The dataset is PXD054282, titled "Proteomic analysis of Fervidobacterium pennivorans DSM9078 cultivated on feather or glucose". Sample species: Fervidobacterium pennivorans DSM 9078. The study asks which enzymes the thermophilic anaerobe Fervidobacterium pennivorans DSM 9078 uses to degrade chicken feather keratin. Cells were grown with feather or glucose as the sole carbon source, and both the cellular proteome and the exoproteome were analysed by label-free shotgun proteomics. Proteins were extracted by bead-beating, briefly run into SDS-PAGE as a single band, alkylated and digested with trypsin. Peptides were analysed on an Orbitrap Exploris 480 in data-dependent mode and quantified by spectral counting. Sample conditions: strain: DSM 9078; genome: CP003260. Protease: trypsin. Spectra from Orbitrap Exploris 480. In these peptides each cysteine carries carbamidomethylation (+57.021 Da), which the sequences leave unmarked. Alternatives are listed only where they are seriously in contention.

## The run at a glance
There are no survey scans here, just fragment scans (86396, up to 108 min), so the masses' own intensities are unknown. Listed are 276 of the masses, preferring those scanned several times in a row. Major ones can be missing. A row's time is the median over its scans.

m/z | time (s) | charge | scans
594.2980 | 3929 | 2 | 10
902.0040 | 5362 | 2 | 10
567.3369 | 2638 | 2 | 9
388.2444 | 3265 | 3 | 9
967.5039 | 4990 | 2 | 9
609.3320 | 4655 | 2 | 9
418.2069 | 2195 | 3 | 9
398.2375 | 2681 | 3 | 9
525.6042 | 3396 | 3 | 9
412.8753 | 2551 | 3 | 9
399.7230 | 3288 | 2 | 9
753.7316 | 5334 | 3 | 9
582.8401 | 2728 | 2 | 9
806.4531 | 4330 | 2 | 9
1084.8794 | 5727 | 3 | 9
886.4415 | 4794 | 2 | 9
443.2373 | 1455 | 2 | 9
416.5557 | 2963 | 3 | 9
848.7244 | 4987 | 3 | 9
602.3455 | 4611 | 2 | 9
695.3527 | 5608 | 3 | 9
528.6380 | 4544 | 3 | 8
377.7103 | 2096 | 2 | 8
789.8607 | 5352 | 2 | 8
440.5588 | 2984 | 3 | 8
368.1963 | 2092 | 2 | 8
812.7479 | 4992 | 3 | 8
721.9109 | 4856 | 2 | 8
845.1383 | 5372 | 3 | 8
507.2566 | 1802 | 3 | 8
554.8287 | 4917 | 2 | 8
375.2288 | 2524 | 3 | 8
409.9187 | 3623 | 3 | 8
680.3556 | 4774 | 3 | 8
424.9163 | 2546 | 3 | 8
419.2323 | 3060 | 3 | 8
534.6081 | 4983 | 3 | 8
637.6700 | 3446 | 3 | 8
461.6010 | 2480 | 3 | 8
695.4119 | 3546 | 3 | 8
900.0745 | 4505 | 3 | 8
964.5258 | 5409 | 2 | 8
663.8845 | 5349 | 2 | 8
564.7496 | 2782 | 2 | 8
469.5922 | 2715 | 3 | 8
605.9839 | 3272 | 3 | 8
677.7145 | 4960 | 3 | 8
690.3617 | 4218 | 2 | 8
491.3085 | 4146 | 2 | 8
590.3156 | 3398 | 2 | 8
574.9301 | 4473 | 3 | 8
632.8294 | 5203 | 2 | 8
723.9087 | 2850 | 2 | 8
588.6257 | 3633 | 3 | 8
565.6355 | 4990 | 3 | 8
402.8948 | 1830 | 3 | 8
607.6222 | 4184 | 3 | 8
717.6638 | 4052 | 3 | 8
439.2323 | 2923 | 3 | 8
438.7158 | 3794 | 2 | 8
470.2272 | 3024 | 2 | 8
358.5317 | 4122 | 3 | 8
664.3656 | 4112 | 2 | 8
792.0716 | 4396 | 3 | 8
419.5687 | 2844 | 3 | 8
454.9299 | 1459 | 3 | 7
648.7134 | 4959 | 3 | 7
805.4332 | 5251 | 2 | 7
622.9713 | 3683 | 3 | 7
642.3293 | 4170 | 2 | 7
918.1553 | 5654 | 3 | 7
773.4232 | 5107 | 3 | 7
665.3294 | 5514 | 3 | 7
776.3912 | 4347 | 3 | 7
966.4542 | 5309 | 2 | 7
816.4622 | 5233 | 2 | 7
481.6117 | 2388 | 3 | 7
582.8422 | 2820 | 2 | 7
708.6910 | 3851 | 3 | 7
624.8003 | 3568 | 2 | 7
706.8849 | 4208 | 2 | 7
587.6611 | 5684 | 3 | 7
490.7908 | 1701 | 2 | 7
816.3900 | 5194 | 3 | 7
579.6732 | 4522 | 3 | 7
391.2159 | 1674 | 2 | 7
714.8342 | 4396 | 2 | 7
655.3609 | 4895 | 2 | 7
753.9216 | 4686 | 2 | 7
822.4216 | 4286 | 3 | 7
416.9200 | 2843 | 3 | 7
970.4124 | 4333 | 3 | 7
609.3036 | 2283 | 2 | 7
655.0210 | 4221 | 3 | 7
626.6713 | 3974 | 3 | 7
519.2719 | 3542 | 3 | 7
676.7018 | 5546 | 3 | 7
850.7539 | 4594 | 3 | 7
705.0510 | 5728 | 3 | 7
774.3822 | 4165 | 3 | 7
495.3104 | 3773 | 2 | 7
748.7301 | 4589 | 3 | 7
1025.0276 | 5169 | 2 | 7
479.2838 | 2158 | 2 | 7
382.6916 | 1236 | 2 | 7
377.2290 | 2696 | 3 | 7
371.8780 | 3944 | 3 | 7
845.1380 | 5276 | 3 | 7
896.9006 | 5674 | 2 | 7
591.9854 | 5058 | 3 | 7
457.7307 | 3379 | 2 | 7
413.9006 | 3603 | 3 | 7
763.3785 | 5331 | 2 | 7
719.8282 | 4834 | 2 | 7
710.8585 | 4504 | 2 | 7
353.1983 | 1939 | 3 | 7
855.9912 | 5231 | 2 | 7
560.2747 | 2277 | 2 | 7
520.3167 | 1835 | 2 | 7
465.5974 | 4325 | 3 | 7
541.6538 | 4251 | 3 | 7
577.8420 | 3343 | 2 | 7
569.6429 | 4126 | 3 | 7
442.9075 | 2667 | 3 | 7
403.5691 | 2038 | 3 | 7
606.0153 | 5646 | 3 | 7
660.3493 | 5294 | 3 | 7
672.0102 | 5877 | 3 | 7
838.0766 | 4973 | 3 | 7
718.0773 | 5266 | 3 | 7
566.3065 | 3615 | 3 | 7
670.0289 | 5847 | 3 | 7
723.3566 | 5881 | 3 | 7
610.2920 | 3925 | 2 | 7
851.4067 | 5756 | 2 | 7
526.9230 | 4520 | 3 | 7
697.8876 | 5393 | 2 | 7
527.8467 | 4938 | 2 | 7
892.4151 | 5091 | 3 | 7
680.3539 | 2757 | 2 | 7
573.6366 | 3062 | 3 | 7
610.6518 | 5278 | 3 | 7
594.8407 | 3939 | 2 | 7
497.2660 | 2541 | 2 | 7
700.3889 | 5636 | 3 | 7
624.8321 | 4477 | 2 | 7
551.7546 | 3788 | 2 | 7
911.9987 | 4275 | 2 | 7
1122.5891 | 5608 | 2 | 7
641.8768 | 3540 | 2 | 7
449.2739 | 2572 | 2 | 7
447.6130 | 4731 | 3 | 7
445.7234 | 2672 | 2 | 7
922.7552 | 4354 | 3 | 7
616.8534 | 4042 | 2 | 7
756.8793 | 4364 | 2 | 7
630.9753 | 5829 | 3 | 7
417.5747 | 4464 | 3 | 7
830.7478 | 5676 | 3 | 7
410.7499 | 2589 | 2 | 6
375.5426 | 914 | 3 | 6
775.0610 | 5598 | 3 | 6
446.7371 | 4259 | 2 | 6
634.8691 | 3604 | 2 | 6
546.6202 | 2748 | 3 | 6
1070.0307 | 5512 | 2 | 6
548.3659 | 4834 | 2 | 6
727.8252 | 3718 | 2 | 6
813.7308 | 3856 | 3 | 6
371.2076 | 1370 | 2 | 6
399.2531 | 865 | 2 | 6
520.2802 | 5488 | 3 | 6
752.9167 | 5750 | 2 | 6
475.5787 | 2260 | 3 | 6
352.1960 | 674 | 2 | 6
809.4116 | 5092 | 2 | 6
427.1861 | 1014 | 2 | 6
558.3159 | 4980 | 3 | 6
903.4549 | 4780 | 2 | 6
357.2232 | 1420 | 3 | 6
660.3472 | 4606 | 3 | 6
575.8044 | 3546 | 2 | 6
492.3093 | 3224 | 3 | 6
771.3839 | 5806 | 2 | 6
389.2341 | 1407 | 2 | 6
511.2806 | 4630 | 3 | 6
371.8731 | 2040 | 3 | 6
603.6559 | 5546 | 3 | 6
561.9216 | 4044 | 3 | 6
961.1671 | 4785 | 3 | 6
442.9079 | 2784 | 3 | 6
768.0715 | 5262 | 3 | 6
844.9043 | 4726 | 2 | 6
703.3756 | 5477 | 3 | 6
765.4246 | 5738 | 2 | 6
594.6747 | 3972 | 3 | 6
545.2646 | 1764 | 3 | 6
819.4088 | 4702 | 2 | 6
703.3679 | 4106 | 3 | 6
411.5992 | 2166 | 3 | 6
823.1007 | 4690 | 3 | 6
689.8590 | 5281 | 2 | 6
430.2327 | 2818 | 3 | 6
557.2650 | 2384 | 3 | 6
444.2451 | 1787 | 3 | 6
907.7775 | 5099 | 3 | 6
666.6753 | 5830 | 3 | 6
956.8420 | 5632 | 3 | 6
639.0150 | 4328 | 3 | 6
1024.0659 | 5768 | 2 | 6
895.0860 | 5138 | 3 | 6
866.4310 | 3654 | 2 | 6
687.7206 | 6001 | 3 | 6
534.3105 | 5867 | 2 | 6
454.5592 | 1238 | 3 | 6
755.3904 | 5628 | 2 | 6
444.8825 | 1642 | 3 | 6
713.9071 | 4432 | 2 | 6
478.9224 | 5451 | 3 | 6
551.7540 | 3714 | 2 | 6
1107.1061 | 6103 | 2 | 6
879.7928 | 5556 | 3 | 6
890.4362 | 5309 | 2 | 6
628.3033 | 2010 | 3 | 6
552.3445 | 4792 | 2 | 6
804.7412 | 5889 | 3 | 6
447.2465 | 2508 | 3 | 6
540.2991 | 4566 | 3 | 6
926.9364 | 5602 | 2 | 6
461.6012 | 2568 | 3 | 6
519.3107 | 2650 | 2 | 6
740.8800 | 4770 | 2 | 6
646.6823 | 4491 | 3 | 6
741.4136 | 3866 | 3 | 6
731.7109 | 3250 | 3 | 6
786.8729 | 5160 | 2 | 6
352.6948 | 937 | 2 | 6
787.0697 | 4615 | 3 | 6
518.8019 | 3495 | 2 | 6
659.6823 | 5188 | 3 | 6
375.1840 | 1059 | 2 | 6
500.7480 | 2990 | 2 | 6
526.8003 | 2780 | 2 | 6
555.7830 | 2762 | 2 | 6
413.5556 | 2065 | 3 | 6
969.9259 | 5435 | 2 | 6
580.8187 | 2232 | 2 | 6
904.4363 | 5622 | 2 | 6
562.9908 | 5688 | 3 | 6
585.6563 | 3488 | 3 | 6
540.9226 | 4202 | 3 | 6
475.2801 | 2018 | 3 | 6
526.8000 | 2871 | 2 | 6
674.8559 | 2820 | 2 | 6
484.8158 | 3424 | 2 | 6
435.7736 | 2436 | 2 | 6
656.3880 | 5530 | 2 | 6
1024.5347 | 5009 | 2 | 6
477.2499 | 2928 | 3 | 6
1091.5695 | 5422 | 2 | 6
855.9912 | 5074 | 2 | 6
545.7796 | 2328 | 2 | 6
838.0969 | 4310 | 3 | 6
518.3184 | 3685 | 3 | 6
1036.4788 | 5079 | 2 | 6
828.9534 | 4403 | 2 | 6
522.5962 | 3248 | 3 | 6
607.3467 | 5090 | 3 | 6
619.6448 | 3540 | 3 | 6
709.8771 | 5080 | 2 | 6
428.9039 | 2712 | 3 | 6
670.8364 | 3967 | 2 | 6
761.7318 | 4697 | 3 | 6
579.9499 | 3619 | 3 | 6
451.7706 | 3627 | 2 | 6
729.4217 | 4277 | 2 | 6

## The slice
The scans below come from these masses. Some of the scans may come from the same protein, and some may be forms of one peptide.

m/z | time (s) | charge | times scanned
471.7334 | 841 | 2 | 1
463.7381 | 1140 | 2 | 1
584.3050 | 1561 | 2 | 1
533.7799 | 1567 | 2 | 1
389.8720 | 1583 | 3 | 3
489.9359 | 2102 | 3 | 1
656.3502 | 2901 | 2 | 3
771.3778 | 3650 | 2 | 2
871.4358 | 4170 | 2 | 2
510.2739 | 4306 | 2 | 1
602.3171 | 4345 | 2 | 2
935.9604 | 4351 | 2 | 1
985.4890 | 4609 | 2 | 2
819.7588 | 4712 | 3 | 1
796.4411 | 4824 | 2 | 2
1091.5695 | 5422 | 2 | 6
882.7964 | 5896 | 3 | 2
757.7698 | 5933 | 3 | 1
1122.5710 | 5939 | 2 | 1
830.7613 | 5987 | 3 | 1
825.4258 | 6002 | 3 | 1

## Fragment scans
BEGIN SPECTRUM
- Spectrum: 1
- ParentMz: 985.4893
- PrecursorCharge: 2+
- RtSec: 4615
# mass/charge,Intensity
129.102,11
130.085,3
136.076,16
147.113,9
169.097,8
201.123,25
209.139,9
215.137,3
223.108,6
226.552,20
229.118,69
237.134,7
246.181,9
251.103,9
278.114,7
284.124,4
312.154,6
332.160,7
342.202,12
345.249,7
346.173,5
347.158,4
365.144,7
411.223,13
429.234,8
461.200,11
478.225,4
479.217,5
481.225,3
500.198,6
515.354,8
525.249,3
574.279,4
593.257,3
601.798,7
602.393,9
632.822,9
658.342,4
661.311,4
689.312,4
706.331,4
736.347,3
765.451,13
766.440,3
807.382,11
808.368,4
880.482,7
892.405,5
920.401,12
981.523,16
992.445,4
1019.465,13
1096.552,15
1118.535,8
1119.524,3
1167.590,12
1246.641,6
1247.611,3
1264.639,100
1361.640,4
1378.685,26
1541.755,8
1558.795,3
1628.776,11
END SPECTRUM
Ion assignments: y_1 +K (147.113), y_2 +V (246.181), y_3 +V (345.249), y_5 +GL (515.354), y_6 +S (602.393), y_7 +Y (765.451), y_8 +D (880.482), y_9 +T (981.523), y_10 +D (1096.552), y_11 +A (1167.590), y_12 +P (1264.639), y_12(2+) (632.822), y_13 +N (1378.685), y_14 +Y (1541.755), y_15 +S (1628.776), b_2 +VE (229.118), b_3 +I (342.202), b_4 +S (429.234), y_1-H2O (129.102), y_1-NH3 (130.085), y_12-H2O (1246.641), y_12-NH3 (1247.611), b_4-H2O (411.223), b_6-NH3 (689.312), a_2 (201.123), int. PA (169.097), int. SY-CO (223.108), int. SY (251.103), int. YN (278.114), int. PAD (284.124), int. SYN (365.144), int. PADTD (500.198), imm(Y) (136.076)
Proposed sequence: VEISYNPADTDYSGLVVK, firm, 99%
Protein: Amino acid/amide ABC transporter substrate-binding protein, HAAT family (Ferpe_0633, H9UB69)

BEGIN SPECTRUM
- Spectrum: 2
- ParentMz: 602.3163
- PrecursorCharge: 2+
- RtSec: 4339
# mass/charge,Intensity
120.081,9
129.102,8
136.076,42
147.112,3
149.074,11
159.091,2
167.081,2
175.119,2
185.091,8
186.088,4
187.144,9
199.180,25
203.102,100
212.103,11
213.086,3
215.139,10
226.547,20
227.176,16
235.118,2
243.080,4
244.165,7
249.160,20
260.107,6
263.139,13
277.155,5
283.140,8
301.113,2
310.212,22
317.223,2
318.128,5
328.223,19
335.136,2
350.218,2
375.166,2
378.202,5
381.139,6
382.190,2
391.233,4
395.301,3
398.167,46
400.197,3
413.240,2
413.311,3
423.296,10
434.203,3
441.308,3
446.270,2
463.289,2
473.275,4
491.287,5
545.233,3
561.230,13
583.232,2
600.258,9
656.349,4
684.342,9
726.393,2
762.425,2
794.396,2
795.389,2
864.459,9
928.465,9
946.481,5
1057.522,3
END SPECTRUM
Ion assignments: y_2 +PS (203.102), y_3 +D (318.128), y_6 +PNA (600.258), b_2 +II (227.176), b_3 +T (328.223), b_4 +I (441.308), y_2-H2O (185.091), y_6-NH3 (583.232), b_3-H2O (310.212), b_4-H2O (423.296), a_2 (199.180), a_4 (413.311), int. NA (186.088), int. IT-CO (187.144), int. PN (212.103), int. DP (213.086), int. IT (215.139), int. IY-CO (249.160), int. IY (277.155), int. PNA (283.140), int. NAD (301.113), int. YPN (375.166), int. TIY (378.202), int. PNAD (398.167), int. ITIY (491.287), imm(Y) (136.076)
Proposed sequence: IITIYPNADPS, firm, 99%
Protein: Amino acid/amide ABC transporter substrate-binding protein, HAAT family (Ferpe_0633, H9UB69)

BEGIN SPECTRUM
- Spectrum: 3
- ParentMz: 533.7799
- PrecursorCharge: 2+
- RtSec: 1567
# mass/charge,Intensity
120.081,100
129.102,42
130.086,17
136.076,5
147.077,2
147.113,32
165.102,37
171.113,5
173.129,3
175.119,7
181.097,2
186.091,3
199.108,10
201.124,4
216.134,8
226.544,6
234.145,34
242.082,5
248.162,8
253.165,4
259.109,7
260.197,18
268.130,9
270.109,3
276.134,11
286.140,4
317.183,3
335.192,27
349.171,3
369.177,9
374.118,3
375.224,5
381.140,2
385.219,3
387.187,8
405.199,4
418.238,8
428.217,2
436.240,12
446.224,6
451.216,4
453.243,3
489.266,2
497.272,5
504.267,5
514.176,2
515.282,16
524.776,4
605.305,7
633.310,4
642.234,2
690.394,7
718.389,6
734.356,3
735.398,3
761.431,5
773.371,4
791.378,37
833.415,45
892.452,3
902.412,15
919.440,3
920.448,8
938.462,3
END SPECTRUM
Ion assignments: y_1 +K (147.113), y_2 +S (234.145), y_3 +D (349.171), b_3 +IRD (385.219), b_5 +YG (605.305), b_6 +L (718.389), b_7 +D (833.415), b_8 +S (920.448), y_1-H2O (129.102), y_1-NH3 (130.086), y_2-H2O (216.134), b_2-NH3 (253.165), a_6 (690.394), a_8 (892.452), p-H2O(2+) (524.776), int. GLD (286.140), imm(Y) (136.076)
Proposed sequence: IRDYGLDSK, firm, 99%
Protein: Amino acid/amide ABC transporter substrate-binding protein, HAAT family (Ferpe_0633, H9UB69)

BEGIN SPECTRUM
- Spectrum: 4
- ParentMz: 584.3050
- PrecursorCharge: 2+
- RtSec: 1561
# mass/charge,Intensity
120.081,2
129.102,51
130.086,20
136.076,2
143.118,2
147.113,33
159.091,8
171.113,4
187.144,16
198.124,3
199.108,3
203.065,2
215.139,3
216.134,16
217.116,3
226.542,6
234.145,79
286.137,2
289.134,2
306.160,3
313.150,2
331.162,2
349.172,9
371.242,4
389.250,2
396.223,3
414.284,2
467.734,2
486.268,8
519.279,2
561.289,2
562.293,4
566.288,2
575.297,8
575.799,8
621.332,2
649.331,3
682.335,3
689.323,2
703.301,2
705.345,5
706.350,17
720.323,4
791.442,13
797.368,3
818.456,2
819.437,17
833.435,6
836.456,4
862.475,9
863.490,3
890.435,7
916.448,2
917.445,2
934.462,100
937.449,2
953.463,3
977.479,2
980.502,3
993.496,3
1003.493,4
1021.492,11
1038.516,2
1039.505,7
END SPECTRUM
Against scan 3, the neutral mass is about 101.05 Da heavier. The peaks in common include scan 3's y_1, y_2 and y_3. Shifted by that mass: that scan's b_3 to 486.268 (b_4 here), b_5 to 706.350 (b_6 here), b_6 to 819.437 (b_7 here), b_7 to 934.462 (b_8 here), b_8 to 1021.492 (b_9 here).
Ion assignments: y_1 +K (147.113), y_2 +S (234.145), y_3 +D (349.172), y_5 +GL (519.279), y_6 +Y (682.335), y_7 +D (797.368), y_8 +R (953.463), b_2 +TI (215.139), b_3 +R (371.242), b_4 +D (486.268), b_5 +Y (649.331), b_6 +G (706.350), b_7 +L (819.437), b_8 +D (934.462), b_8(2+) (467.734), b_9 +S (1021.492), y_1-H2O (129.102), y_1-NH3 (130.086), y_2-H2O (216.134), y_2-NH3 (217.116), y_3-H2O (331.162), b_6-NH3 (689.323), b_8-H2O (916.448), b_8-NH3 (917.445), b_9-H2O (1003.493), a_2 (187.144), a_5 (621.332), a_7 (791.442), a_9 (993.496), p-H2O(2+) (575.297), int. GL-CO (143.118), int. GL (171.113), int. DS (203.065), imm(Y) (136.076), p-H2O(2+) M+1 (575.799)
Proposed sequence: TIRDYGLDSK, firm, 99%
Protein: Amino acid/amide ABC transporter substrate-binding protein, HAAT family (Ferpe_0633, H9UB69)

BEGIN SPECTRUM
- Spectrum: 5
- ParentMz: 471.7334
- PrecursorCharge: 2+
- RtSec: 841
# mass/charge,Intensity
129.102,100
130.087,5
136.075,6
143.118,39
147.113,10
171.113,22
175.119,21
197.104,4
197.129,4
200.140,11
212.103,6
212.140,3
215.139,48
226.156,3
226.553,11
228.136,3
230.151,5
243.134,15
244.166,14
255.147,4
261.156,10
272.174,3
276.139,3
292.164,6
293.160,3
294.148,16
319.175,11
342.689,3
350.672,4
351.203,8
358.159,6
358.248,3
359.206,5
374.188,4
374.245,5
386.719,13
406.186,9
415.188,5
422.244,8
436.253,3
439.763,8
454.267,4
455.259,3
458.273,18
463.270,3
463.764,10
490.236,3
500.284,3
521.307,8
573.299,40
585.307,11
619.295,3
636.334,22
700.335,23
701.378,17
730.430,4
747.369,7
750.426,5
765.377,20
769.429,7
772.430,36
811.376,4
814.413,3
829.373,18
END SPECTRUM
Ion assignments: y_1 +K (147.113), y_2 +M[+15.9949] (294.148), y_3 +K (422.244), y_4 +Y (585.307), y_4(2+) (293.160), y_5 +D (700.335), y_5(2+) (350.672), y_6 +E (829.373), y_6(2+) (415.188), b_2 +LE (243.134), b_3 +D (358.159), y_1-H2O (129.102), y_1-NH3 (130.087), y_2-CH4SO (230.151), y_2-H2O (276.139), y_4-CH4SO (521.307), y_4-CH4SO(2+) (261.156), y_5-CH4SO (636.334), y_6-CH4SO (765.377), y_6-H2O (811.376), y_6-H2O(2+) (406.186), a_2 (215.139), imm(Y) (136.075)
Proposed sequence: LEDYKM[+15.9949]K, firm, 99%
Protein: Amino acid/amide ABC transporter substrate-binding protein, HAAT family (Ferpe_0633, H9UB69)

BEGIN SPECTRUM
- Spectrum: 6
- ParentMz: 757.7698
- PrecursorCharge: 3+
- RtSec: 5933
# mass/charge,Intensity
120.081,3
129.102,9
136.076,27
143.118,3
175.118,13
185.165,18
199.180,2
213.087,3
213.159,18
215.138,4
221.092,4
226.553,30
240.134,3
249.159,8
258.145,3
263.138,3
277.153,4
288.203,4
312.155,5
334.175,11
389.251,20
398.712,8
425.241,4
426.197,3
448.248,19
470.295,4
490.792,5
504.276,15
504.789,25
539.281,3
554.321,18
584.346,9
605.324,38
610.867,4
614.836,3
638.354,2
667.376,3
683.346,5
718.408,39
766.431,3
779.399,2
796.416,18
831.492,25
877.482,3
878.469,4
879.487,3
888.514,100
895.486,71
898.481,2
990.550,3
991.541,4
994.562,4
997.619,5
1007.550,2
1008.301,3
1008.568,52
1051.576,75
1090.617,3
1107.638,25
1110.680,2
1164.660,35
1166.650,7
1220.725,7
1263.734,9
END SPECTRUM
Ion assignments: y_1 +R (175.118), y_2 +I (288.203), y_3 +T (389.251), y_4 +D (504.276), y_5 +T (605.324), y_6 +I (718.408), y_7 +L (831.492), y_8 +G (888.514), y_9 +Y (1051.576), y_10 +I (1164.660), y_11 +V (1263.734), b_2 +LV (213.159), b_4 +EK (470.295), b_7 +NPD (796.416), b_7(2+) (398.712), b_8 +V (895.486), b_8(2+) (448.248), b_9 +I (1008.568), b_9(2+) (504.789), b_10 +V (1107.638), b_10(2+) (554.321), b_11 +I (1220.725), b_11(2+) (610.867), b_7-NH3 (779.399), b_8-H2O (877.482), b_9-H2O (990.550), b_9-NH3 (991.541), b_10-NH3 (1090.617), a_2 (185.165), int. PD (213.087), int. IT (215.138), int. YG (221.092), int. EK-H2O (240.134), int. IY-CO (249.159), int. EK (258.145), int. IY (277.153), int. PDV (312.155), int. IYG (334.175), int. PDVI (425.241), int. NPDV (426.197), imm(Y) (136.076)
Proposed sequence: LVEKNPDVIVIYGLITDTIR, firm, 99%
Protein: Amino acid/amide ABC transporter substrate-binding protein, HAAT family (Ferpe_0633, H9UB69)

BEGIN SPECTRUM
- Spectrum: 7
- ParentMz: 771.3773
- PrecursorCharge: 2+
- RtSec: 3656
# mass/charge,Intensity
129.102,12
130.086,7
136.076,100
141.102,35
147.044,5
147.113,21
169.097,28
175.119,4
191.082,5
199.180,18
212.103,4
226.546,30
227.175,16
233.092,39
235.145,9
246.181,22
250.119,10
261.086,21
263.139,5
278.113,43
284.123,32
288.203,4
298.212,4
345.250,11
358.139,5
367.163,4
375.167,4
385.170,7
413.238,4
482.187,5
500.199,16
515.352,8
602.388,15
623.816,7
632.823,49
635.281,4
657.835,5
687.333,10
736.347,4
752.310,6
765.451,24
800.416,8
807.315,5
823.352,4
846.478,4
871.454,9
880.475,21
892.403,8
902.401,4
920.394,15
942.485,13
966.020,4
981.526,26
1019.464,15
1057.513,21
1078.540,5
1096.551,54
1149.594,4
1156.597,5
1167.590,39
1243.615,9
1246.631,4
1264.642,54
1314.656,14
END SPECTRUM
Against scan 1, this peptide measures about 428.22 Da lighter. Shared peaks include scan 1's y_6, y_7, y_8, y_9, y_10, y_11, y_12 and y_12(2+).
Ion assignments: y_1 +K (147.113), y_2 +V (246.181), y_3 +V (345.250), y_5 +GL (515.352), y_6 +S (602.388), y_7 +Y (765.451), y_8 +D (880.475), y_9 +T (981.526), y_10 +D (1096.551), y_11 +A (1167.590), y_12 +P (1264.642), y_12(2+) (632.823), b_2 +YN (278.113), b_3 +P (375.167), y_1-H2O (129.102), y_1-NH3 (130.086), y_10-H2O (1078.540), y_12-H2O (1246.631), y_12-H2O(2+) (623.816), b_2-NH3 (261.086), b_3-NH3 (358.139), a_2 (250.119), int. PA-CO (141.102), int. PA (169.097), int. NP (212.103), int. PAD (284.123), int. PADT (385.170), int. PADTD (500.199), imm(Y) (136.076)
Proposed sequence: YNPADTDYSGLVVK, firm, 99%
Protein: Amino acid/amide ABC transporter substrate-binding protein, HAAT family (Ferpe_0633, H9UB69)

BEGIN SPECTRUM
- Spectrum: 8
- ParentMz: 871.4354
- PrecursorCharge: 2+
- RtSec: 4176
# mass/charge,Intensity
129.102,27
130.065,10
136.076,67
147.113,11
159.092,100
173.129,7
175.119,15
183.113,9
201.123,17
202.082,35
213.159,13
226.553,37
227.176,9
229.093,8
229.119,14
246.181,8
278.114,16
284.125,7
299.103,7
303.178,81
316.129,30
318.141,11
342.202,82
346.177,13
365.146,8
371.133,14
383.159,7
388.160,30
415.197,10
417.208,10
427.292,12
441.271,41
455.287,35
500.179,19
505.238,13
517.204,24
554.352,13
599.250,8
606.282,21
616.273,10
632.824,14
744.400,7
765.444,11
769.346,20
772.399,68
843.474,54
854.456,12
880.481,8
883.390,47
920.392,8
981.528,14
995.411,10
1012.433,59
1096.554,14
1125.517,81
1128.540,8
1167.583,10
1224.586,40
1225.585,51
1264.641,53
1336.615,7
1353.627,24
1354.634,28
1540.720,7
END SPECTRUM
Against scan 7, this peptide measures about 200.12 Da heavier. The peaks in common include that scan's y_2, y_7, y_8, y_9, y_10, y_11, y_12 and y_12(2+).
Ion assignments: y_1 +K (147.113), y_2 +V (246.181), y_7 (765.444), y_8 +D (880.481), y_9 +T (981.528), y_10 +D (1096.554), y_11 +A (1167.583), y_12 +P (1264.641), y_12(2+) (632.824), b_2 +IS (201.123), y_1-H2O (129.102), b_2-H2O (183.113), b_3-H2O (346.177), a_2 (173.129), imm(Y) (136.076)
Proposed sequence: ISYNPADTDYSGLVVK, firm, 99%
Protein: Amino acid/amide ABC transporter substrate-binding protein, HAAT family (Ferpe_0633, H9UB69)

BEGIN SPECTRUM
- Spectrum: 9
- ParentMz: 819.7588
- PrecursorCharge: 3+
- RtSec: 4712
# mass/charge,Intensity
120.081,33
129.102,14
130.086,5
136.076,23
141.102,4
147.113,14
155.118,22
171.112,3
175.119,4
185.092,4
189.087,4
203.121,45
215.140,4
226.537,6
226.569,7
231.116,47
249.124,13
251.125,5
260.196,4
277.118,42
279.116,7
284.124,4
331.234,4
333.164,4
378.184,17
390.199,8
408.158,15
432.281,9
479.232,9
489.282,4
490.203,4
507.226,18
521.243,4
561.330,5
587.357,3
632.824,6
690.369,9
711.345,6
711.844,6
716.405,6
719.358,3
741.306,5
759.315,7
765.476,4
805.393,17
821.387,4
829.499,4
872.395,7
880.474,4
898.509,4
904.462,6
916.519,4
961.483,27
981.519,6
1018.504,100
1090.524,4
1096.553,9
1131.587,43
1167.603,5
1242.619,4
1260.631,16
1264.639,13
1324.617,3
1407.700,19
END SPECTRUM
Against scan 1, this peptide measures about 487.29 Da heavier. Recurring here: scan 1's y_1, y_8, y_9, y_10, y_11, y_12 and y_12(2+). Shifted by that mass: that scan's b_2 to 716.405 (b_6 here), b_3 to 829.499 (b_7 here), b_4 to 916.519 (b_8 here).
Ion assignments: y_1 +K (147.113), y_8 (880.474), y_9 +T (981.519), y_10 +D (1096.553), y_11 +A (1167.603), y_12 +P (1264.639), y_12(2+) (632.824), b_5 (587.357), b_6 +E (716.405), b_7 +I (829.499), b_8 +S (916.519), y_1-H2O (129.102), y_1-NH3 (130.086), b_8-H2O (898.509), imm(Y) (136.076)
Proposed sequence: M[+15.9949]KLVVEISYNPADTDYSGLVVK, good, 90%
Protein: Amino acid/amide ABC transporter substrate-binding protein, HAAT family (Ferpe_0633, H9UB69)
Likely also present: VMFEIGGVDEETAIK, charge 2, m/z 819.41; its peaks: b_2 (231.116), y_2 (260.196), y_3 (331.234), b_3 (378.184), y_4 (432.281), b_4 (507.226), y_6 (690.369), y_7 (805.393), y_8 (904.462), y_9 (961.483), y_10 (1018.504), y_11 (1131.587), y_12 (1260.631), y_13 (1407.700)

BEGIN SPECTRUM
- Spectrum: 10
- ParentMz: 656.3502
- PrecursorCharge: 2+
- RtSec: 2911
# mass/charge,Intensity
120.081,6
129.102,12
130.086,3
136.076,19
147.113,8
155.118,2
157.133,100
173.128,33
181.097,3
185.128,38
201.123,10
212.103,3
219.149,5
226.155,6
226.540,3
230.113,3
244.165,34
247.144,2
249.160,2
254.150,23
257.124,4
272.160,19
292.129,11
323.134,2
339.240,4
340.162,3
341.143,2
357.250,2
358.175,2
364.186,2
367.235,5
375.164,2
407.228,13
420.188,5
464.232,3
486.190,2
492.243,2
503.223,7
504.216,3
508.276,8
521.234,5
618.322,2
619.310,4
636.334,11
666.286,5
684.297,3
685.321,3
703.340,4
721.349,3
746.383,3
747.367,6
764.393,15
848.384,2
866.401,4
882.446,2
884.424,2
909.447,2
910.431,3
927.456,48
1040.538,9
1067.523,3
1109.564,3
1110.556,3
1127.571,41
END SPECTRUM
Ion assignments: y_1 +K (147.113), y_2 +P (244.165), y_3 +Y (407.228), y_4 +T (508.276), y_5 +Q (636.334), y_6 +Q (764.393), y_7 +Y (927.456), y_7(2+) (464.232), y_8 +I (1040.538), y_9 +S (1127.571), b_2 +AI (185.128), b_3 +S (272.160), y_1-H2O (129.102), y_1-NH3 (130.086), y_2-H2O (226.155), y_5-H2O (618.322), y_5-NH3 (619.310), y_6-H2O (746.383), y_6-NH3 (747.367), y_7-H2O (909.447), y_7-NH3 (910.431), y_9-H2O (1109.564), b_3-H2O (254.150), b_4-H2O (367.235), a_2 (157.133), int. IS-CO (173.128), int. IS (201.123), int. QT-H2O (212.103), int. QT (230.113), int. QQ (257.124), int. YQ (292.129), int. QQT-H2O (340.162), int. QQT (358.175), int. SIY (364.186), int. YQQ (420.188), int. SIYQ (492.243), int. YQQT (521.234), imm(Y) (136.076)
Proposed sequence: AISIYQQTYPK, firm, 99%
Protein: Amino acid/amide ABC transporter substrate-binding protein, HAAT family (Ferpe_0633, H9UB69)

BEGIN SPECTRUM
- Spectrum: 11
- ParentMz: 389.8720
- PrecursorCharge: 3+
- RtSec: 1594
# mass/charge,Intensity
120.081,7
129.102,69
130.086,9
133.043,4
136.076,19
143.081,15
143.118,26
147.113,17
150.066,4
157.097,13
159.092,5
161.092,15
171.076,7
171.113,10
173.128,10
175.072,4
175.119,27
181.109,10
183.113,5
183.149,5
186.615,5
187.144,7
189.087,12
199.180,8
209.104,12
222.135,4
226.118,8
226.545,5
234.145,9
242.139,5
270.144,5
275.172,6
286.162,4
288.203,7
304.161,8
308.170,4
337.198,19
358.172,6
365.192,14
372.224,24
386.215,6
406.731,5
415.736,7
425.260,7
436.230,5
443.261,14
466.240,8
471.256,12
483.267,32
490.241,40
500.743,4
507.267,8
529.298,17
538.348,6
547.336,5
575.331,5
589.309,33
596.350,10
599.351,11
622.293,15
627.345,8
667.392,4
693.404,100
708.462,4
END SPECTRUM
Ion assignments: y_1 +K (147.113), y_2 +S (234.145), y_1-H2O (129.102), y_1-NH3 (130.086), a_2 (187.144), imm(Y) (136.076)
Proposed sequence: TIRDYGLDSK, tentative, 60%
Protein: Amino acid/amide ABC transporter substrate-binding protein, HAAT family (Ferpe_0633, H9UB69), if the peptide is right

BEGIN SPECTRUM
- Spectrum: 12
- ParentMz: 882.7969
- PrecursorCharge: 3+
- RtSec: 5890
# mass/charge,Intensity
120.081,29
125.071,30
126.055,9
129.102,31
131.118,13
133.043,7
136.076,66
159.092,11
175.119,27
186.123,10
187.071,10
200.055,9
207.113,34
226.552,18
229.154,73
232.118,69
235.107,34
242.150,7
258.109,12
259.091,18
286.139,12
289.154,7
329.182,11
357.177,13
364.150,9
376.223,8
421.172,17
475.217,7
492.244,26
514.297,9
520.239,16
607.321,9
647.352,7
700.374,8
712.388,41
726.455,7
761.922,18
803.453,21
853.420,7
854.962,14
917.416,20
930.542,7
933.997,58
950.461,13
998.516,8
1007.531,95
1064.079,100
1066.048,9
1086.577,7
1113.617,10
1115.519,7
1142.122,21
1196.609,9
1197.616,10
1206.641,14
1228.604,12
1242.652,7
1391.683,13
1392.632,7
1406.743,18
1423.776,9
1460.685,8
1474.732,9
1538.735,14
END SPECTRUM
Ion assignments: y_1 +R (175.119), y_5 (647.352), y_6 +R (803.453), y_10(2+) (607.321), y_12 +PL (1423.776), y_12(2+) (712.388), y_13(2+) +V (761.922), y_14(2+) +W (854.962), y_16(2+) +TG (933.997), y_17(2+) +F (1007.531), y_18(2+) +I (1064.079), y_19(2+) +V (1113.617), y_20(2+) +G (1142.122), y_21(2+) +E (1206.641), b_2 +YA (235.107), b_3 +E (364.150), b_4 +G (421.172), b_5 +V (520.239), y_10-NH3 (1196.609), y_12-NH3 (1406.743), a_2 (207.113), a_5 (492.244), int. EG (187.071), int. AEG (258.109), int. EGV (286.139), int. AEGV (357.177), imm(F) (120.081), imm(Y) (136.076), imm(W) (159.092), y_10-NH3 M+1 (1197.616)
Proposed sequence: YAEGVIFTGWVPLPTPDRPEFVR, firm, 99%
Protein: Amino acid/amide ABC transporter substrate-binding protein, HAAT family (Ferpe_0633, H9UB69)

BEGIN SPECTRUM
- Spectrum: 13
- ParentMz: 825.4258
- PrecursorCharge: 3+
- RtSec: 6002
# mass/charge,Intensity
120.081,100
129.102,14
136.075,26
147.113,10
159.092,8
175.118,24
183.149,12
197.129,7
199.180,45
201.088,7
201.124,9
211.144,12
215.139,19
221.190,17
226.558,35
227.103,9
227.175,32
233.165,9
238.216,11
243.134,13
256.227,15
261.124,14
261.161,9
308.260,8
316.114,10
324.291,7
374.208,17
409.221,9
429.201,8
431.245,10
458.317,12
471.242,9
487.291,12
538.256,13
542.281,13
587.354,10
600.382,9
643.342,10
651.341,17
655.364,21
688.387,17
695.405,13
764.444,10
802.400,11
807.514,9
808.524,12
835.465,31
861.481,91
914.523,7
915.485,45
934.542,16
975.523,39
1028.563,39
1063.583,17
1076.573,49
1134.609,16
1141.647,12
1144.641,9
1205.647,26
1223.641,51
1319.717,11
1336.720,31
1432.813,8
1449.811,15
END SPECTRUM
Ion assignments: y_1 +R (175.118), y_4 +GLI (458.317), y_5 +E (587.354), y_6 +T (688.387), y_7 +F (835.465), y_8 +V (934.542), y_9 +E (1063.583), y_10 +A (1134.609), y_11 +A (1205.647), b_2 +EI (243.134), a_2 (215.139), imm(F) (120.081), imm(Y) (136.075)
Proposed sequence: EIMSSYAVAGFIAAEVFTEGLIR, good, 90%
Protein: Amino acid/amide ABC transporter substrate-binding protein, HAAT family (Ferpe_0633, H9UB69)

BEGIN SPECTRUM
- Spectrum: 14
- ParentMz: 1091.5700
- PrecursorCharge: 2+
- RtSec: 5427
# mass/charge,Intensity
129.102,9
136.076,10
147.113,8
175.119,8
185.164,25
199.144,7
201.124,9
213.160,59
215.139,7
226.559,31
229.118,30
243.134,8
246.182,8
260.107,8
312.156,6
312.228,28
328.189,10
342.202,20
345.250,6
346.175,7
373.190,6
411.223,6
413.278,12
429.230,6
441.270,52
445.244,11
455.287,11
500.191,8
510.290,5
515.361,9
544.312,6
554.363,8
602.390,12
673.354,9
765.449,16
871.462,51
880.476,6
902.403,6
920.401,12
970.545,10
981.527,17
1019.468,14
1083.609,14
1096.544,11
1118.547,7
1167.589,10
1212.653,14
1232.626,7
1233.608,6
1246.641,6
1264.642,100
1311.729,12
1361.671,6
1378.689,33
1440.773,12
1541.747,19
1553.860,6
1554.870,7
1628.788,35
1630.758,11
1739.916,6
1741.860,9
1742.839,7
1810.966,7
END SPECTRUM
Relative to scan 1, the neutral mass is about 212.16 Da heavier. The peaks in common include that scan's y_8, y_9, y_10, y_11, y_12, y_13, y_14 and y_15. Shifted by that mass: scan 1's b_2 to 441.270 (b_4 here).
Ion assignments: y_1 +K (147.113), y_2 +V (246.182), y_3 +V (345.250), y_5 +GL (515.361), y_6 +S (602.390), y_7 +Y (765.449), y_8 +D (880.476), y_9 +T (981.527), y_10 +D (1096.544), y_11 +A (1167.589), y_12 +P (1264.642), y_13 +N (1378.689), y_14 +Y (1541.747), y_15 +S (1628.788), y_16 +I (1741.860), b_2 +LV (213.160), b_3 +V (312.228), b_4 +E (441.270), y_1-H2O (129.102), y_12-H2O (1246.641), y_13-NH3 (1361.671), a_2 (185.164), a_4 (413.278), int. VV (199.144), int. IS (201.124), int. EI-CO (215.139), int. VE (229.118), int. EI (243.134), int. VVE (328.189), int. VEI (342.202), imm(Y) (136.076)
Proposed sequence: LVVEISYNPADTDYSGLVVK, firm, 99%
Protein: Amino acid/amide ABC transporter substrate-binding protein, HAAT family (Ferpe_0633, H9UB69)

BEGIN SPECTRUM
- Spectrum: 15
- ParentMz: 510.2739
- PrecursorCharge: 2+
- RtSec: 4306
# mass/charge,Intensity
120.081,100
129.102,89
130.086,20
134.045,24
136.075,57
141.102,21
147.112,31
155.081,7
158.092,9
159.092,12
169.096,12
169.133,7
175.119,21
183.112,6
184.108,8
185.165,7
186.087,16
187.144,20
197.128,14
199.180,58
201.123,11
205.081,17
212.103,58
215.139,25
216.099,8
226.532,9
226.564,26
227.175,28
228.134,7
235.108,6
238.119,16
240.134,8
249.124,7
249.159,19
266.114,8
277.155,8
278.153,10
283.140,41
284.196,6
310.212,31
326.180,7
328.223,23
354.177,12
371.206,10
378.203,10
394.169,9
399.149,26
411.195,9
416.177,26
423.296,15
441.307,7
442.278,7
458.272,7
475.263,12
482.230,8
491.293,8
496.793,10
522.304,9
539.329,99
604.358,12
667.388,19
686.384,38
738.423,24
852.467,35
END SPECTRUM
Against scan 2, the neutral mass is about 184.08 Da lighter. Recurring here: scan 2's b_2, b_3 and b_4. Moved by the same mass: that scan's y_3 to 134.045 (y_1 here), y_6 to 416.177 (y_4 here).
Ion assignments: y_1 +D (134.045), y_2 +A (205.081), y_4 +PN (416.177), b_2 +II (227.175), b_3 +T (328.223), b_4 +I (441.307), y_4-NH3 (399.149), b_3-H2O (310.212), b_4-H2O (423.296), a_2 (199.180), int. PNA (283.140), int. TIY (378.203), imm(Y) (136.075)
Proposed sequence: IITIYPNAD, firm, 99%
Protein: Amino acid/amide ABC transporter substrate-binding protein, HAAT family (Ferpe_0633, H9UB69)

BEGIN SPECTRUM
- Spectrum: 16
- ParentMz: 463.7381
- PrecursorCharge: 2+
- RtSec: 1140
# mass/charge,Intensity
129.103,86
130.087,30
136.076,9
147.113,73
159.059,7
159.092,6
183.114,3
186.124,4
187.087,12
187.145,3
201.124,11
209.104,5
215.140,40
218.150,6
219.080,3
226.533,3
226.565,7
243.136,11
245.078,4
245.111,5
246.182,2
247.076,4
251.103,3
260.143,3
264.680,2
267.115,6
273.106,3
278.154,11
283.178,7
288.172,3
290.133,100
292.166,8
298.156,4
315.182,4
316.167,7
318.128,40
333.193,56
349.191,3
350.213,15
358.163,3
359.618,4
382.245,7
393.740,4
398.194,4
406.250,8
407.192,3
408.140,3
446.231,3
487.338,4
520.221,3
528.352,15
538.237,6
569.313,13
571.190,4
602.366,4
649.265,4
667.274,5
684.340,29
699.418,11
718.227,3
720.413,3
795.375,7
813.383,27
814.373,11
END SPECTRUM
Against scan 5, this peptide measures about 15.99 Da lighter. The peaks in common include that scan's b_2, b_3 and y_1. Shifted by that mass: that scan's y_2 to 278.154, y_3 to 406.250, y_4 to 569.313, y_5 to 684.340, y_6 to 813.383.
Ion assignments: y_1 +K (147.113), y_2 +M (278.154), y_3 +K (406.250), y_4 +Y (569.313), y_5 +D (684.340), y_6 +E (813.383), y_6(2+) (407.192), b_2 +LE (243.136), b_3 +D (358.163), y_1-H2O (129.103), y_1-NH3 (130.087), y_2-H2O (260.143), y_6-H2O (795.375), y_6-H2O(2+) (398.194), a_2 (215.140), int. EDY (408.140), int. DYKM (538.237), imm(Y) (136.076)
Proposed sequence: LEDYKMK, firm, 99%
Protein: Amino acid/amide ABC transporter substrate-binding protein, HAAT family (Ferpe_0633, H9UB69)

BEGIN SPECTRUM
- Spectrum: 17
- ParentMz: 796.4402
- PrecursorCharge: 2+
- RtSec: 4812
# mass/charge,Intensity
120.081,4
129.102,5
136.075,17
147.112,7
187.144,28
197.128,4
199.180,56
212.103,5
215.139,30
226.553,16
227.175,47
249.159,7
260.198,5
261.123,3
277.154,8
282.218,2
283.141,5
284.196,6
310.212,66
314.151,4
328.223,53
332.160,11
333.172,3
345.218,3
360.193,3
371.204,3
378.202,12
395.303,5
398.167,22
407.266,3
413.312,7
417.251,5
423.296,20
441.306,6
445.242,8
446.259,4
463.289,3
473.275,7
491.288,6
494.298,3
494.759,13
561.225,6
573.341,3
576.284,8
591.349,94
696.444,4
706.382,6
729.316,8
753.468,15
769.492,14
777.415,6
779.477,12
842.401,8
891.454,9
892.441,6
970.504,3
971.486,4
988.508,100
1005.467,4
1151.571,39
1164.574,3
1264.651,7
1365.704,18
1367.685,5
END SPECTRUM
Relative to scan 2, the neutral mass is about 388.25 Da heavier. Recurring here: scan 2's b_2, b_3 and b_4. Moved by the same mass: scan 2's y_2 to 591.349 (y_5 here), y_3 to 706.382 (y_6 here), y_6 to 988.508 (y_9 here).
Ion assignments: y_1 +K (147.112), y_2 +I (260.198), y_3 +F (407.266), y_4 +S (494.298), y_5 +P (591.349), y_6 +D (706.382), y_7 +A (777.415), y_8 +N (891.454), y_9 +P (988.508), y_9(2+) (494.759), y_10 +Y (1151.571), y_10(2+) (576.284), y_11 +I (1264.651), y_12 +T (1365.704), b_2 +II (227.175), b_3 +T (328.223), b_4 +I (441.306), y_1-H2O (129.102), y_5-H2O (573.341), y_9-H2O (970.504), y_9-NH3 (971.486), b_3-H2O (310.212), b_4-H2O (423.296), a_2 (199.180), a_4 (413.312), int. IT-CO (187.144), int. IT-H2O (197.128), int. PN (212.103), int. IT (215.139), int. IY-CO (249.159), int. YP (261.123), int. IY (277.154), int. PNA (283.141), int. PSF-H2O (314.151), int. PSF (332.160), int. TIY-H2O (360.193), int. TIY (378.202), int. PNAD (398.167), int. PSFI (445.242), int. ITIY (491.288), imm(F) (120.081), imm(Y) (136.075)
Proposed sequence: IITIYPNADPSFIK, firm, 99%
Protein: Amino acid/amide ABC transporter substrate-binding protein, HAAT family (Ferpe_0633, H9UB69)

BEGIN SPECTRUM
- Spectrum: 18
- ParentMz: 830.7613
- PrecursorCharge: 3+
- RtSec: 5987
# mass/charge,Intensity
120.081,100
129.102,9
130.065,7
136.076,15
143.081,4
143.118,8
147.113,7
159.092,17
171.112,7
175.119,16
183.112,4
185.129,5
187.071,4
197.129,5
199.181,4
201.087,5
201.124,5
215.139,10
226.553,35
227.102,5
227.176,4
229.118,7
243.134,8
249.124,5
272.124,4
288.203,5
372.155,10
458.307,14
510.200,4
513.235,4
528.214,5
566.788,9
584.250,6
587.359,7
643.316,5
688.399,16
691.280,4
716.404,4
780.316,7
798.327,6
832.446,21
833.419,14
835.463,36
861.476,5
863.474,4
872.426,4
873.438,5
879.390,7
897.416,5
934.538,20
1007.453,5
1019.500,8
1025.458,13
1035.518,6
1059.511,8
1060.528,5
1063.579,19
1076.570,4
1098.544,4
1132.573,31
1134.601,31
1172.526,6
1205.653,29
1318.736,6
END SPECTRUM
Against scan 13, the neutral mass is about 16.01 Da heavier. The peaks in common include that scan's y_4, y_5, y_6, y_7, y_8, y_9, y_10 and y_11.
Ion assignments: y_1 +R (175.119), y_2 +I (288.203), y_4 +GL (458.307), y_5 +E (587.359), y_6 +T (688.399), y_7 +F (835.463), y_8 +V (934.538), y_9 +E (1063.579), y_10 +A (1134.601), y_11 +A (1205.653), y_12 +I (1318.736), b_2 +EI (243.134), b_7 (798.327), b_10 +VAG (1025.458), b_11 +F (1172.526), b_3-H2O (372.155), b_7-H2O (780.316), b_8-H2O (879.390), b_10-H2O (1007.453), a_2 (215.139), int. AA (143.081), int. AV-CO (143.118), int. AV (171.112), int. IA (185.129), int. EG (187.071), int. LI-CO (199.181), int. AE (201.087), int. EV-CO (201.124), int. LI (227.176), int. EV (229.118), int. FT (249.124), int. AAE (272.124), imm(F) (120.081), imm(Y) (136.076)
Proposed sequence: EIM[+15.9949]SSYAVAGFIAAEVFTEGLIR, firm, 99%
Protein: Amino acid/amide ABC transporter substrate-binding protein, HAAT family (Ferpe_0633, H9UB69)

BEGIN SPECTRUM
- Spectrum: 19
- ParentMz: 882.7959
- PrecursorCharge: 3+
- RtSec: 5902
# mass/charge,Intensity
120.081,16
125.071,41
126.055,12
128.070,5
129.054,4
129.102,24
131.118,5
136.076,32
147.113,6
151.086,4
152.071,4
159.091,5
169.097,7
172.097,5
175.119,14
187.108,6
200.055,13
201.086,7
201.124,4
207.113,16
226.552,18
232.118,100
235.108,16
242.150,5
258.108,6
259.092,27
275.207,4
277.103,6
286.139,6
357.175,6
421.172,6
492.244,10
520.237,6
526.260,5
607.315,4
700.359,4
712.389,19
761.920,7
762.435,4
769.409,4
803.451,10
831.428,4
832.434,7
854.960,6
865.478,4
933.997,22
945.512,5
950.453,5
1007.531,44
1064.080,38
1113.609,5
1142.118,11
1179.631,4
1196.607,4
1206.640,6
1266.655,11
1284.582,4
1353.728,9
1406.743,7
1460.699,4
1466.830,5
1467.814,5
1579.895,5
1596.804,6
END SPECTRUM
The same precursor as scan 12 and at about the same time. Recurring here: scan 12's y_13(2+), y_14(2+), y_16(2+), y_17(2+), y_18(2+), y_19(2+), y_20(2+) and y_21(2+).
Ion assignments: y_1 +R (175.119), y_6 (803.451), y_10(2+) (607.315), y_12(2+) +PL (712.389), y_13(2+) +V (761.920), y_14(2+) +W (854.960), y_16(2+) +TG (933.997), y_17(2+) +F (1007.531), y_18(2+) +I (1064.080), y_19(2+) +V (1113.609), y_20(2+) +G (1142.118), y_21(2+) +E (1206.640), b_2 +YA (235.108), b_4 +EG (421.172), b_5 +V (520.237), y_10-NH3 (1196.607), y_12-NH3 (1406.743), a_2 (207.113), a_5 (492.244), int. AE (201.086), int. AEG (258.108), int. EGV (286.139), int. AEGV (357.175), imm(F) (120.081), imm(Y) (136.076), imm(W) (159.091)
Proposed sequence: YAEGVIFTGWVPLPTPDRPEFVR, firm, 99%
Protein: Amino acid/amide ABC transporter substrate-binding protein, HAAT family (Ferpe_0633, H9UB69)

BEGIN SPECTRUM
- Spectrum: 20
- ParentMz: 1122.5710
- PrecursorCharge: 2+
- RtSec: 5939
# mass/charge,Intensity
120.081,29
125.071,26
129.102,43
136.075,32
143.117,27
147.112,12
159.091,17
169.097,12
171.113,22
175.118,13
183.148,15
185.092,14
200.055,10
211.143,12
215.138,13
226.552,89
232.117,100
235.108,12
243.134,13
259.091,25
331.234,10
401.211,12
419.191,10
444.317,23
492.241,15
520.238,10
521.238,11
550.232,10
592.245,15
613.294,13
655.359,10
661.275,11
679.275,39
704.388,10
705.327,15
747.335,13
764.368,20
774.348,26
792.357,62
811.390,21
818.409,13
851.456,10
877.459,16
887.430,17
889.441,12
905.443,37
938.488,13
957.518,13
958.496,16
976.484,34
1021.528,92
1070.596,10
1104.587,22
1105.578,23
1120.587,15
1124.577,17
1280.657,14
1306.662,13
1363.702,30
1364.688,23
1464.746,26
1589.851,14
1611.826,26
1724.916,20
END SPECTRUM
Against scan 19, the neutral mass is about 402.24 Da lighter. The peaks in common include that scan's b_2 and b_5. Shifted by that mass: that scan's y_6 to 401.211 (y_3 here).
Ion assignments: y_3 +RPE (401.211), y_5 +PD (613.294), y_7 +PT (811.390), y_9 +PL (1021.528), y_10 +V (1120.587), y_11 +W (1306.662), y_12 +G (1363.702), y_13 +T (1464.746), y_14 +F (1611.826), y_15 +I (1724.916), b_2 +YA (235.108), b_5 +EGV (520.238), a_5 (492.241), imm(F) (120.081), imm(Y) (136.075), imm(W) (159.091)
Proposed sequence: YAEGVIFTGWVPLPTPDRPE, firm, 99%
Protein: Amino acid/amide ABC transporter substrate-binding protein, HAAT family (Ferpe_0633, H9UB69)

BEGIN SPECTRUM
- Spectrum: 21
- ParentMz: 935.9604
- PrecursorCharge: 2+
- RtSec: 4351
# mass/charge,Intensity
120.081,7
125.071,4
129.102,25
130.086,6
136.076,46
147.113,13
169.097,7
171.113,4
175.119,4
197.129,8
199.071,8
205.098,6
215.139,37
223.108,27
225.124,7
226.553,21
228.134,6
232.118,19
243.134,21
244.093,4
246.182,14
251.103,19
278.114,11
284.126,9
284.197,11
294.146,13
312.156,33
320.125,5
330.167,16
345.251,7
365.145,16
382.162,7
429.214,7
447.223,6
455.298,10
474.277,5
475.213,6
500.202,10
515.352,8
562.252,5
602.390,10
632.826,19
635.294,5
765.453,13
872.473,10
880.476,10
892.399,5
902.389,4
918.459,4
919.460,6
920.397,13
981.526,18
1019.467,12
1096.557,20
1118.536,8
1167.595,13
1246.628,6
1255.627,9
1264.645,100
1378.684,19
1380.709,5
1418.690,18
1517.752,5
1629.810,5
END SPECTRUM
Compared with scan 1, the neutral mass is about 99.06 Da lighter. Recurring here: scan 1's y_7, y_8, y_9, y_10, y_11, y_12, y_12(2+) and y_13. Shifted by that mass: scan 1's b_4 to 330.167 (b_3 here).
Ion assignments: y_1 +K (147.113), y_2 +V (246.182), y_3 +V (345.251), y_5 +GL (515.352), y_6 +S (602.390), y_7 +Y (765.453), y_8 +D (880.476), y_9 +T (981.526), y_10 +D (1096.557), y_11 +A (1167.595), y_12 +P (1264.645), y_12(2+) (632.826), y_13 +N (1378.684), b_2 +EI (243.134), b_3 +S (330.167), y_1-H2O (129.102), y_1-NH3 (130.086), y_12-H2O (1246.628), b_2-H2O (225.124), b_3-H2O (312.156), a_2 (215.139), int. PA (169.097), int. GL (171.113), int. SY-CO (223.108), int. SY (251.103), int. YN (278.114), int. PAD (284.126), int. SYN (365.145), int. PADTD (500.202), imm(Y) (136.076)
Proposed sequence: EISYNPADTDYSGLVVK, firm, 99%
Protein: Amino acid/amide ABC transporter substrate-binding protein, HAAT family (Ferpe_0633, H9UB69)

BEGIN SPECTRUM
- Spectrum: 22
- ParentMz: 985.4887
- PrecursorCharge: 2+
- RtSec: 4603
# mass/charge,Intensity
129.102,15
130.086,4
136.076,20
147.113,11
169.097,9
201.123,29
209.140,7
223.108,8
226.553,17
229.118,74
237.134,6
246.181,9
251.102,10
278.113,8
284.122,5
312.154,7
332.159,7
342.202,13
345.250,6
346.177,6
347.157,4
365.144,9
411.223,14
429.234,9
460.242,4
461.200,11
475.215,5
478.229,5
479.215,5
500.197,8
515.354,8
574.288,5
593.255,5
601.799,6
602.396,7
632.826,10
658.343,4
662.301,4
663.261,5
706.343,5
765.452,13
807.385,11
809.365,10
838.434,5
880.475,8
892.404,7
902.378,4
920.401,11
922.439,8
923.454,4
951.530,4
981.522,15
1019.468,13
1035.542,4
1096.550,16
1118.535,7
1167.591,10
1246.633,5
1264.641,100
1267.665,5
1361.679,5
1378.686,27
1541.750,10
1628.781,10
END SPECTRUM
Same precursor as scan 1 and at about the same time. Shared peaks include scan 1's y_9, y_10, y_11, y_12, y_12(2+), y_13, y_14 and y_15.
Ion assignments: y_1 +K (147.113), y_2 +V (246.181), y_3 +V (345.250), y_5 +GL (515.354), y_7 +YS (765.452), y_8 +D (880.475), y_9 +T (981.522), y_10 +D (1096.550), y_11 +A (1167.591), y_12 +P (1264.641), y_12(2+) (632.826), y_13 +N (1378.686), y_14 +Y (1541.750), y_15 +S (1628.781), b_2 +VE (229.118), b_3 +I (342.202), b_4 +S (429.234), b_6 +YN (706.343), y_1-H2O (129.102), y_1-NH3 (130.086), y_12-H2O (1246.633), b_4-H2O (411.223), b_5-H2O (574.288), a_2 (201.123), int. PA (169.097), int. SY-CO (223.108), int. SY (251.102), int. YN (278.113), int. PAD (284.122), int. SYN (365.144), int. ISYN (478.229), int. PADTD (500.197), int. PADTDY (663.261), imm(Y) (136.076)
Proposed sequence: VEISYNPADTDYSGLVVK, firm, 99%
Protein: Amino acid/amide ABC transporter substrate-binding protein, HAAT family (Ferpe_0633, H9UB69)

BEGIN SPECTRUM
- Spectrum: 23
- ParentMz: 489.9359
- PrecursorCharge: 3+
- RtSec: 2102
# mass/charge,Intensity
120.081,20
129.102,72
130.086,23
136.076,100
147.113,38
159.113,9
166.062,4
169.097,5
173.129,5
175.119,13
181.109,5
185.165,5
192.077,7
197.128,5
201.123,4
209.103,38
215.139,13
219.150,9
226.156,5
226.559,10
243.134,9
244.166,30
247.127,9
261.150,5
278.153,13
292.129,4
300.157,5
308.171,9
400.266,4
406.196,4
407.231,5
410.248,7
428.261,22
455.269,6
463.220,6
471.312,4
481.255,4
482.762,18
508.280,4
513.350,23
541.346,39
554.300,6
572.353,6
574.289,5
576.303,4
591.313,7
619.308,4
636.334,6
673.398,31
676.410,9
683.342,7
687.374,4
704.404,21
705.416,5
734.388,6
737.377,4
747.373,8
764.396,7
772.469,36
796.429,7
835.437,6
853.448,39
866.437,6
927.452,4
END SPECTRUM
Relative to scan 10, this peptide measures about 156.10 Da heavier. Recurring here: that scan's y_1, y_2, y_3, y_4, y_5, y_6 and y_7. Moved by the same mass: that scan's b_3 to 428.261 (b_4 here).
Ion assignments: y_1 +K (147.113), y_2 +P (244.166), y_3 +Y (407.231), y_4 +T (508.280), y_5 +Q (636.334), y_6 +Q (764.396), y_7 +Y (927.452), b_4 (428.261), b_5 +I (541.346), b_6 +Y (704.404), y_1-H2O (129.102), y_1-NH3 (130.086), y_2-H2O (226.156), y_5-NH3 (619.308), y_6-NH3 (747.373), b_4-H2O (410.248), b_6-NH3 (687.374), a_4 (400.266), a_5 (513.350), a_6 (676.410), imm(Y) (136.076)
Proposed sequence: RAISIYQQTYPK, firm, 99%
Protein: Amino acid/amide ABC transporter substrate-binding protein, HAAT family (Ferpe_0633, H9UB69)

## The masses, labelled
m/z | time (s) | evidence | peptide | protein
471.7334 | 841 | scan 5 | LEDYKM[+15.9949]K | Amino acid/amide ABC transporter substrate-binding protein, HAAT family (H9UB69)
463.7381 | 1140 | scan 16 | LEDYKMK | Amino acid/amide ABC transporter substrate-binding protein, HAAT family (H9UB69)
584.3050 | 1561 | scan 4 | TIRDYGLDSK | Amino acid/amide ABC transporter substrate-binding protein, HAAT family (H9UB69)
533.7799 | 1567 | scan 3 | IRDYGLDSK | Amino acid/amide ABC transporter substrate-binding protein, HAAT family (H9UB69)
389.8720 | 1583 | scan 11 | TIRDYGLDSK (uncertain) | Amino acid/amide ABC transporter substrate-binding protein, HAAT family (H9UB69), if the peptide is right
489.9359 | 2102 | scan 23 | RAISIYQQTYPK | Amino acid/amide ABC transporter substrate-binding protein, HAAT family (H9UB69)
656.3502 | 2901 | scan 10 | AISIYQQTYPK | Amino acid/amide ABC transporter substrate-binding protein, HAAT family (H9UB69)
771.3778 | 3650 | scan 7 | YNPADTDYSGLVVK | Amino acid/amide ABC transporter substrate-binding protein, HAAT family (H9UB69)
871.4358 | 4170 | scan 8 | ISYNPADTDYSGLVVK | Amino acid/amide ABC transporter substrate-binding protein, HAAT family (H9UB69)
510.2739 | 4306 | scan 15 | IITIYPNAD | Amino acid/amide ABC transporter substrate-binding protein, HAAT family (H9UB69)
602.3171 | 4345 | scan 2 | IITIYPNADPS | Amino acid/amide ABC transporter substrate-binding protein, HAAT family (H9UB69)
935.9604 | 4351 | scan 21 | EISYNPADTDYSGLVVK | Amino acid/amide ABC transporter substrate-binding protein, HAAT family (H9UB69)
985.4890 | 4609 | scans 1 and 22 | VEISYNPADTDYSGLVVK | Amino acid/amide ABC transporter substrate-binding protein, HAAT family (H9UB69)
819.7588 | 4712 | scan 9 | M[+15.9949]KLVVEISYNPADTDYSGLVVK | Amino acid/amide ABC transporter substrate-binding protein, HAAT family (H9UB69)
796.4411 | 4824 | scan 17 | IITIYPNADPSFIK | Amino acid/amide ABC transporter substrate-binding protein, HAAT family (H9UB69)
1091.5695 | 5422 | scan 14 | LVVEISYNPADTDYSGLVVK | Amino acid/amide ABC transporter substrate-binding protein, HAAT family (H9UB69)
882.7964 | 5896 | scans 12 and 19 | YAEGVIFTGWVPLPTPDRPEFVR | Amino acid/amide ABC transporter substrate-binding protein, HAAT family (H9UB69)
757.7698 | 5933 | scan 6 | LVEKNPDVIVIYGLITDTIR | Amino acid/amide ABC transporter substrate-binding protein, HAAT family (H9UB69)
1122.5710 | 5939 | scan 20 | YAEGVIFTGWVPLPTPDRPE | Amino acid/amide ABC transporter substrate-binding protein, HAAT family (H9UB69)
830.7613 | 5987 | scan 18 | EIM[+15.9949]SSYAVAGFIAAEVFTEGLIR | Amino acid/amide ABC transporter substrate-binding protein, HAAT family (H9UB69)
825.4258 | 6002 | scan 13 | EIMSSYAVAGFIAAEVFTEGLIR | Amino acid/amide ABC transporter substrate-binding protein, HAAT family (H9UB69)

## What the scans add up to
- Scans 1, 2, 3, 4, 5, 6, 7, 8, 9, 10, 12, 13, 14, 15, 16, 17, 18, 19, 20, 21, 22 and 23: 18 peptides of Amino acid/amide ABC transporter substrate-binding protein, HAAT family (Ferpe_0633, H9UB69). These scans cover residues 188-234, 238-261, 266-288 and 292-326 of its 386 residues. Scan 11 may belong here too.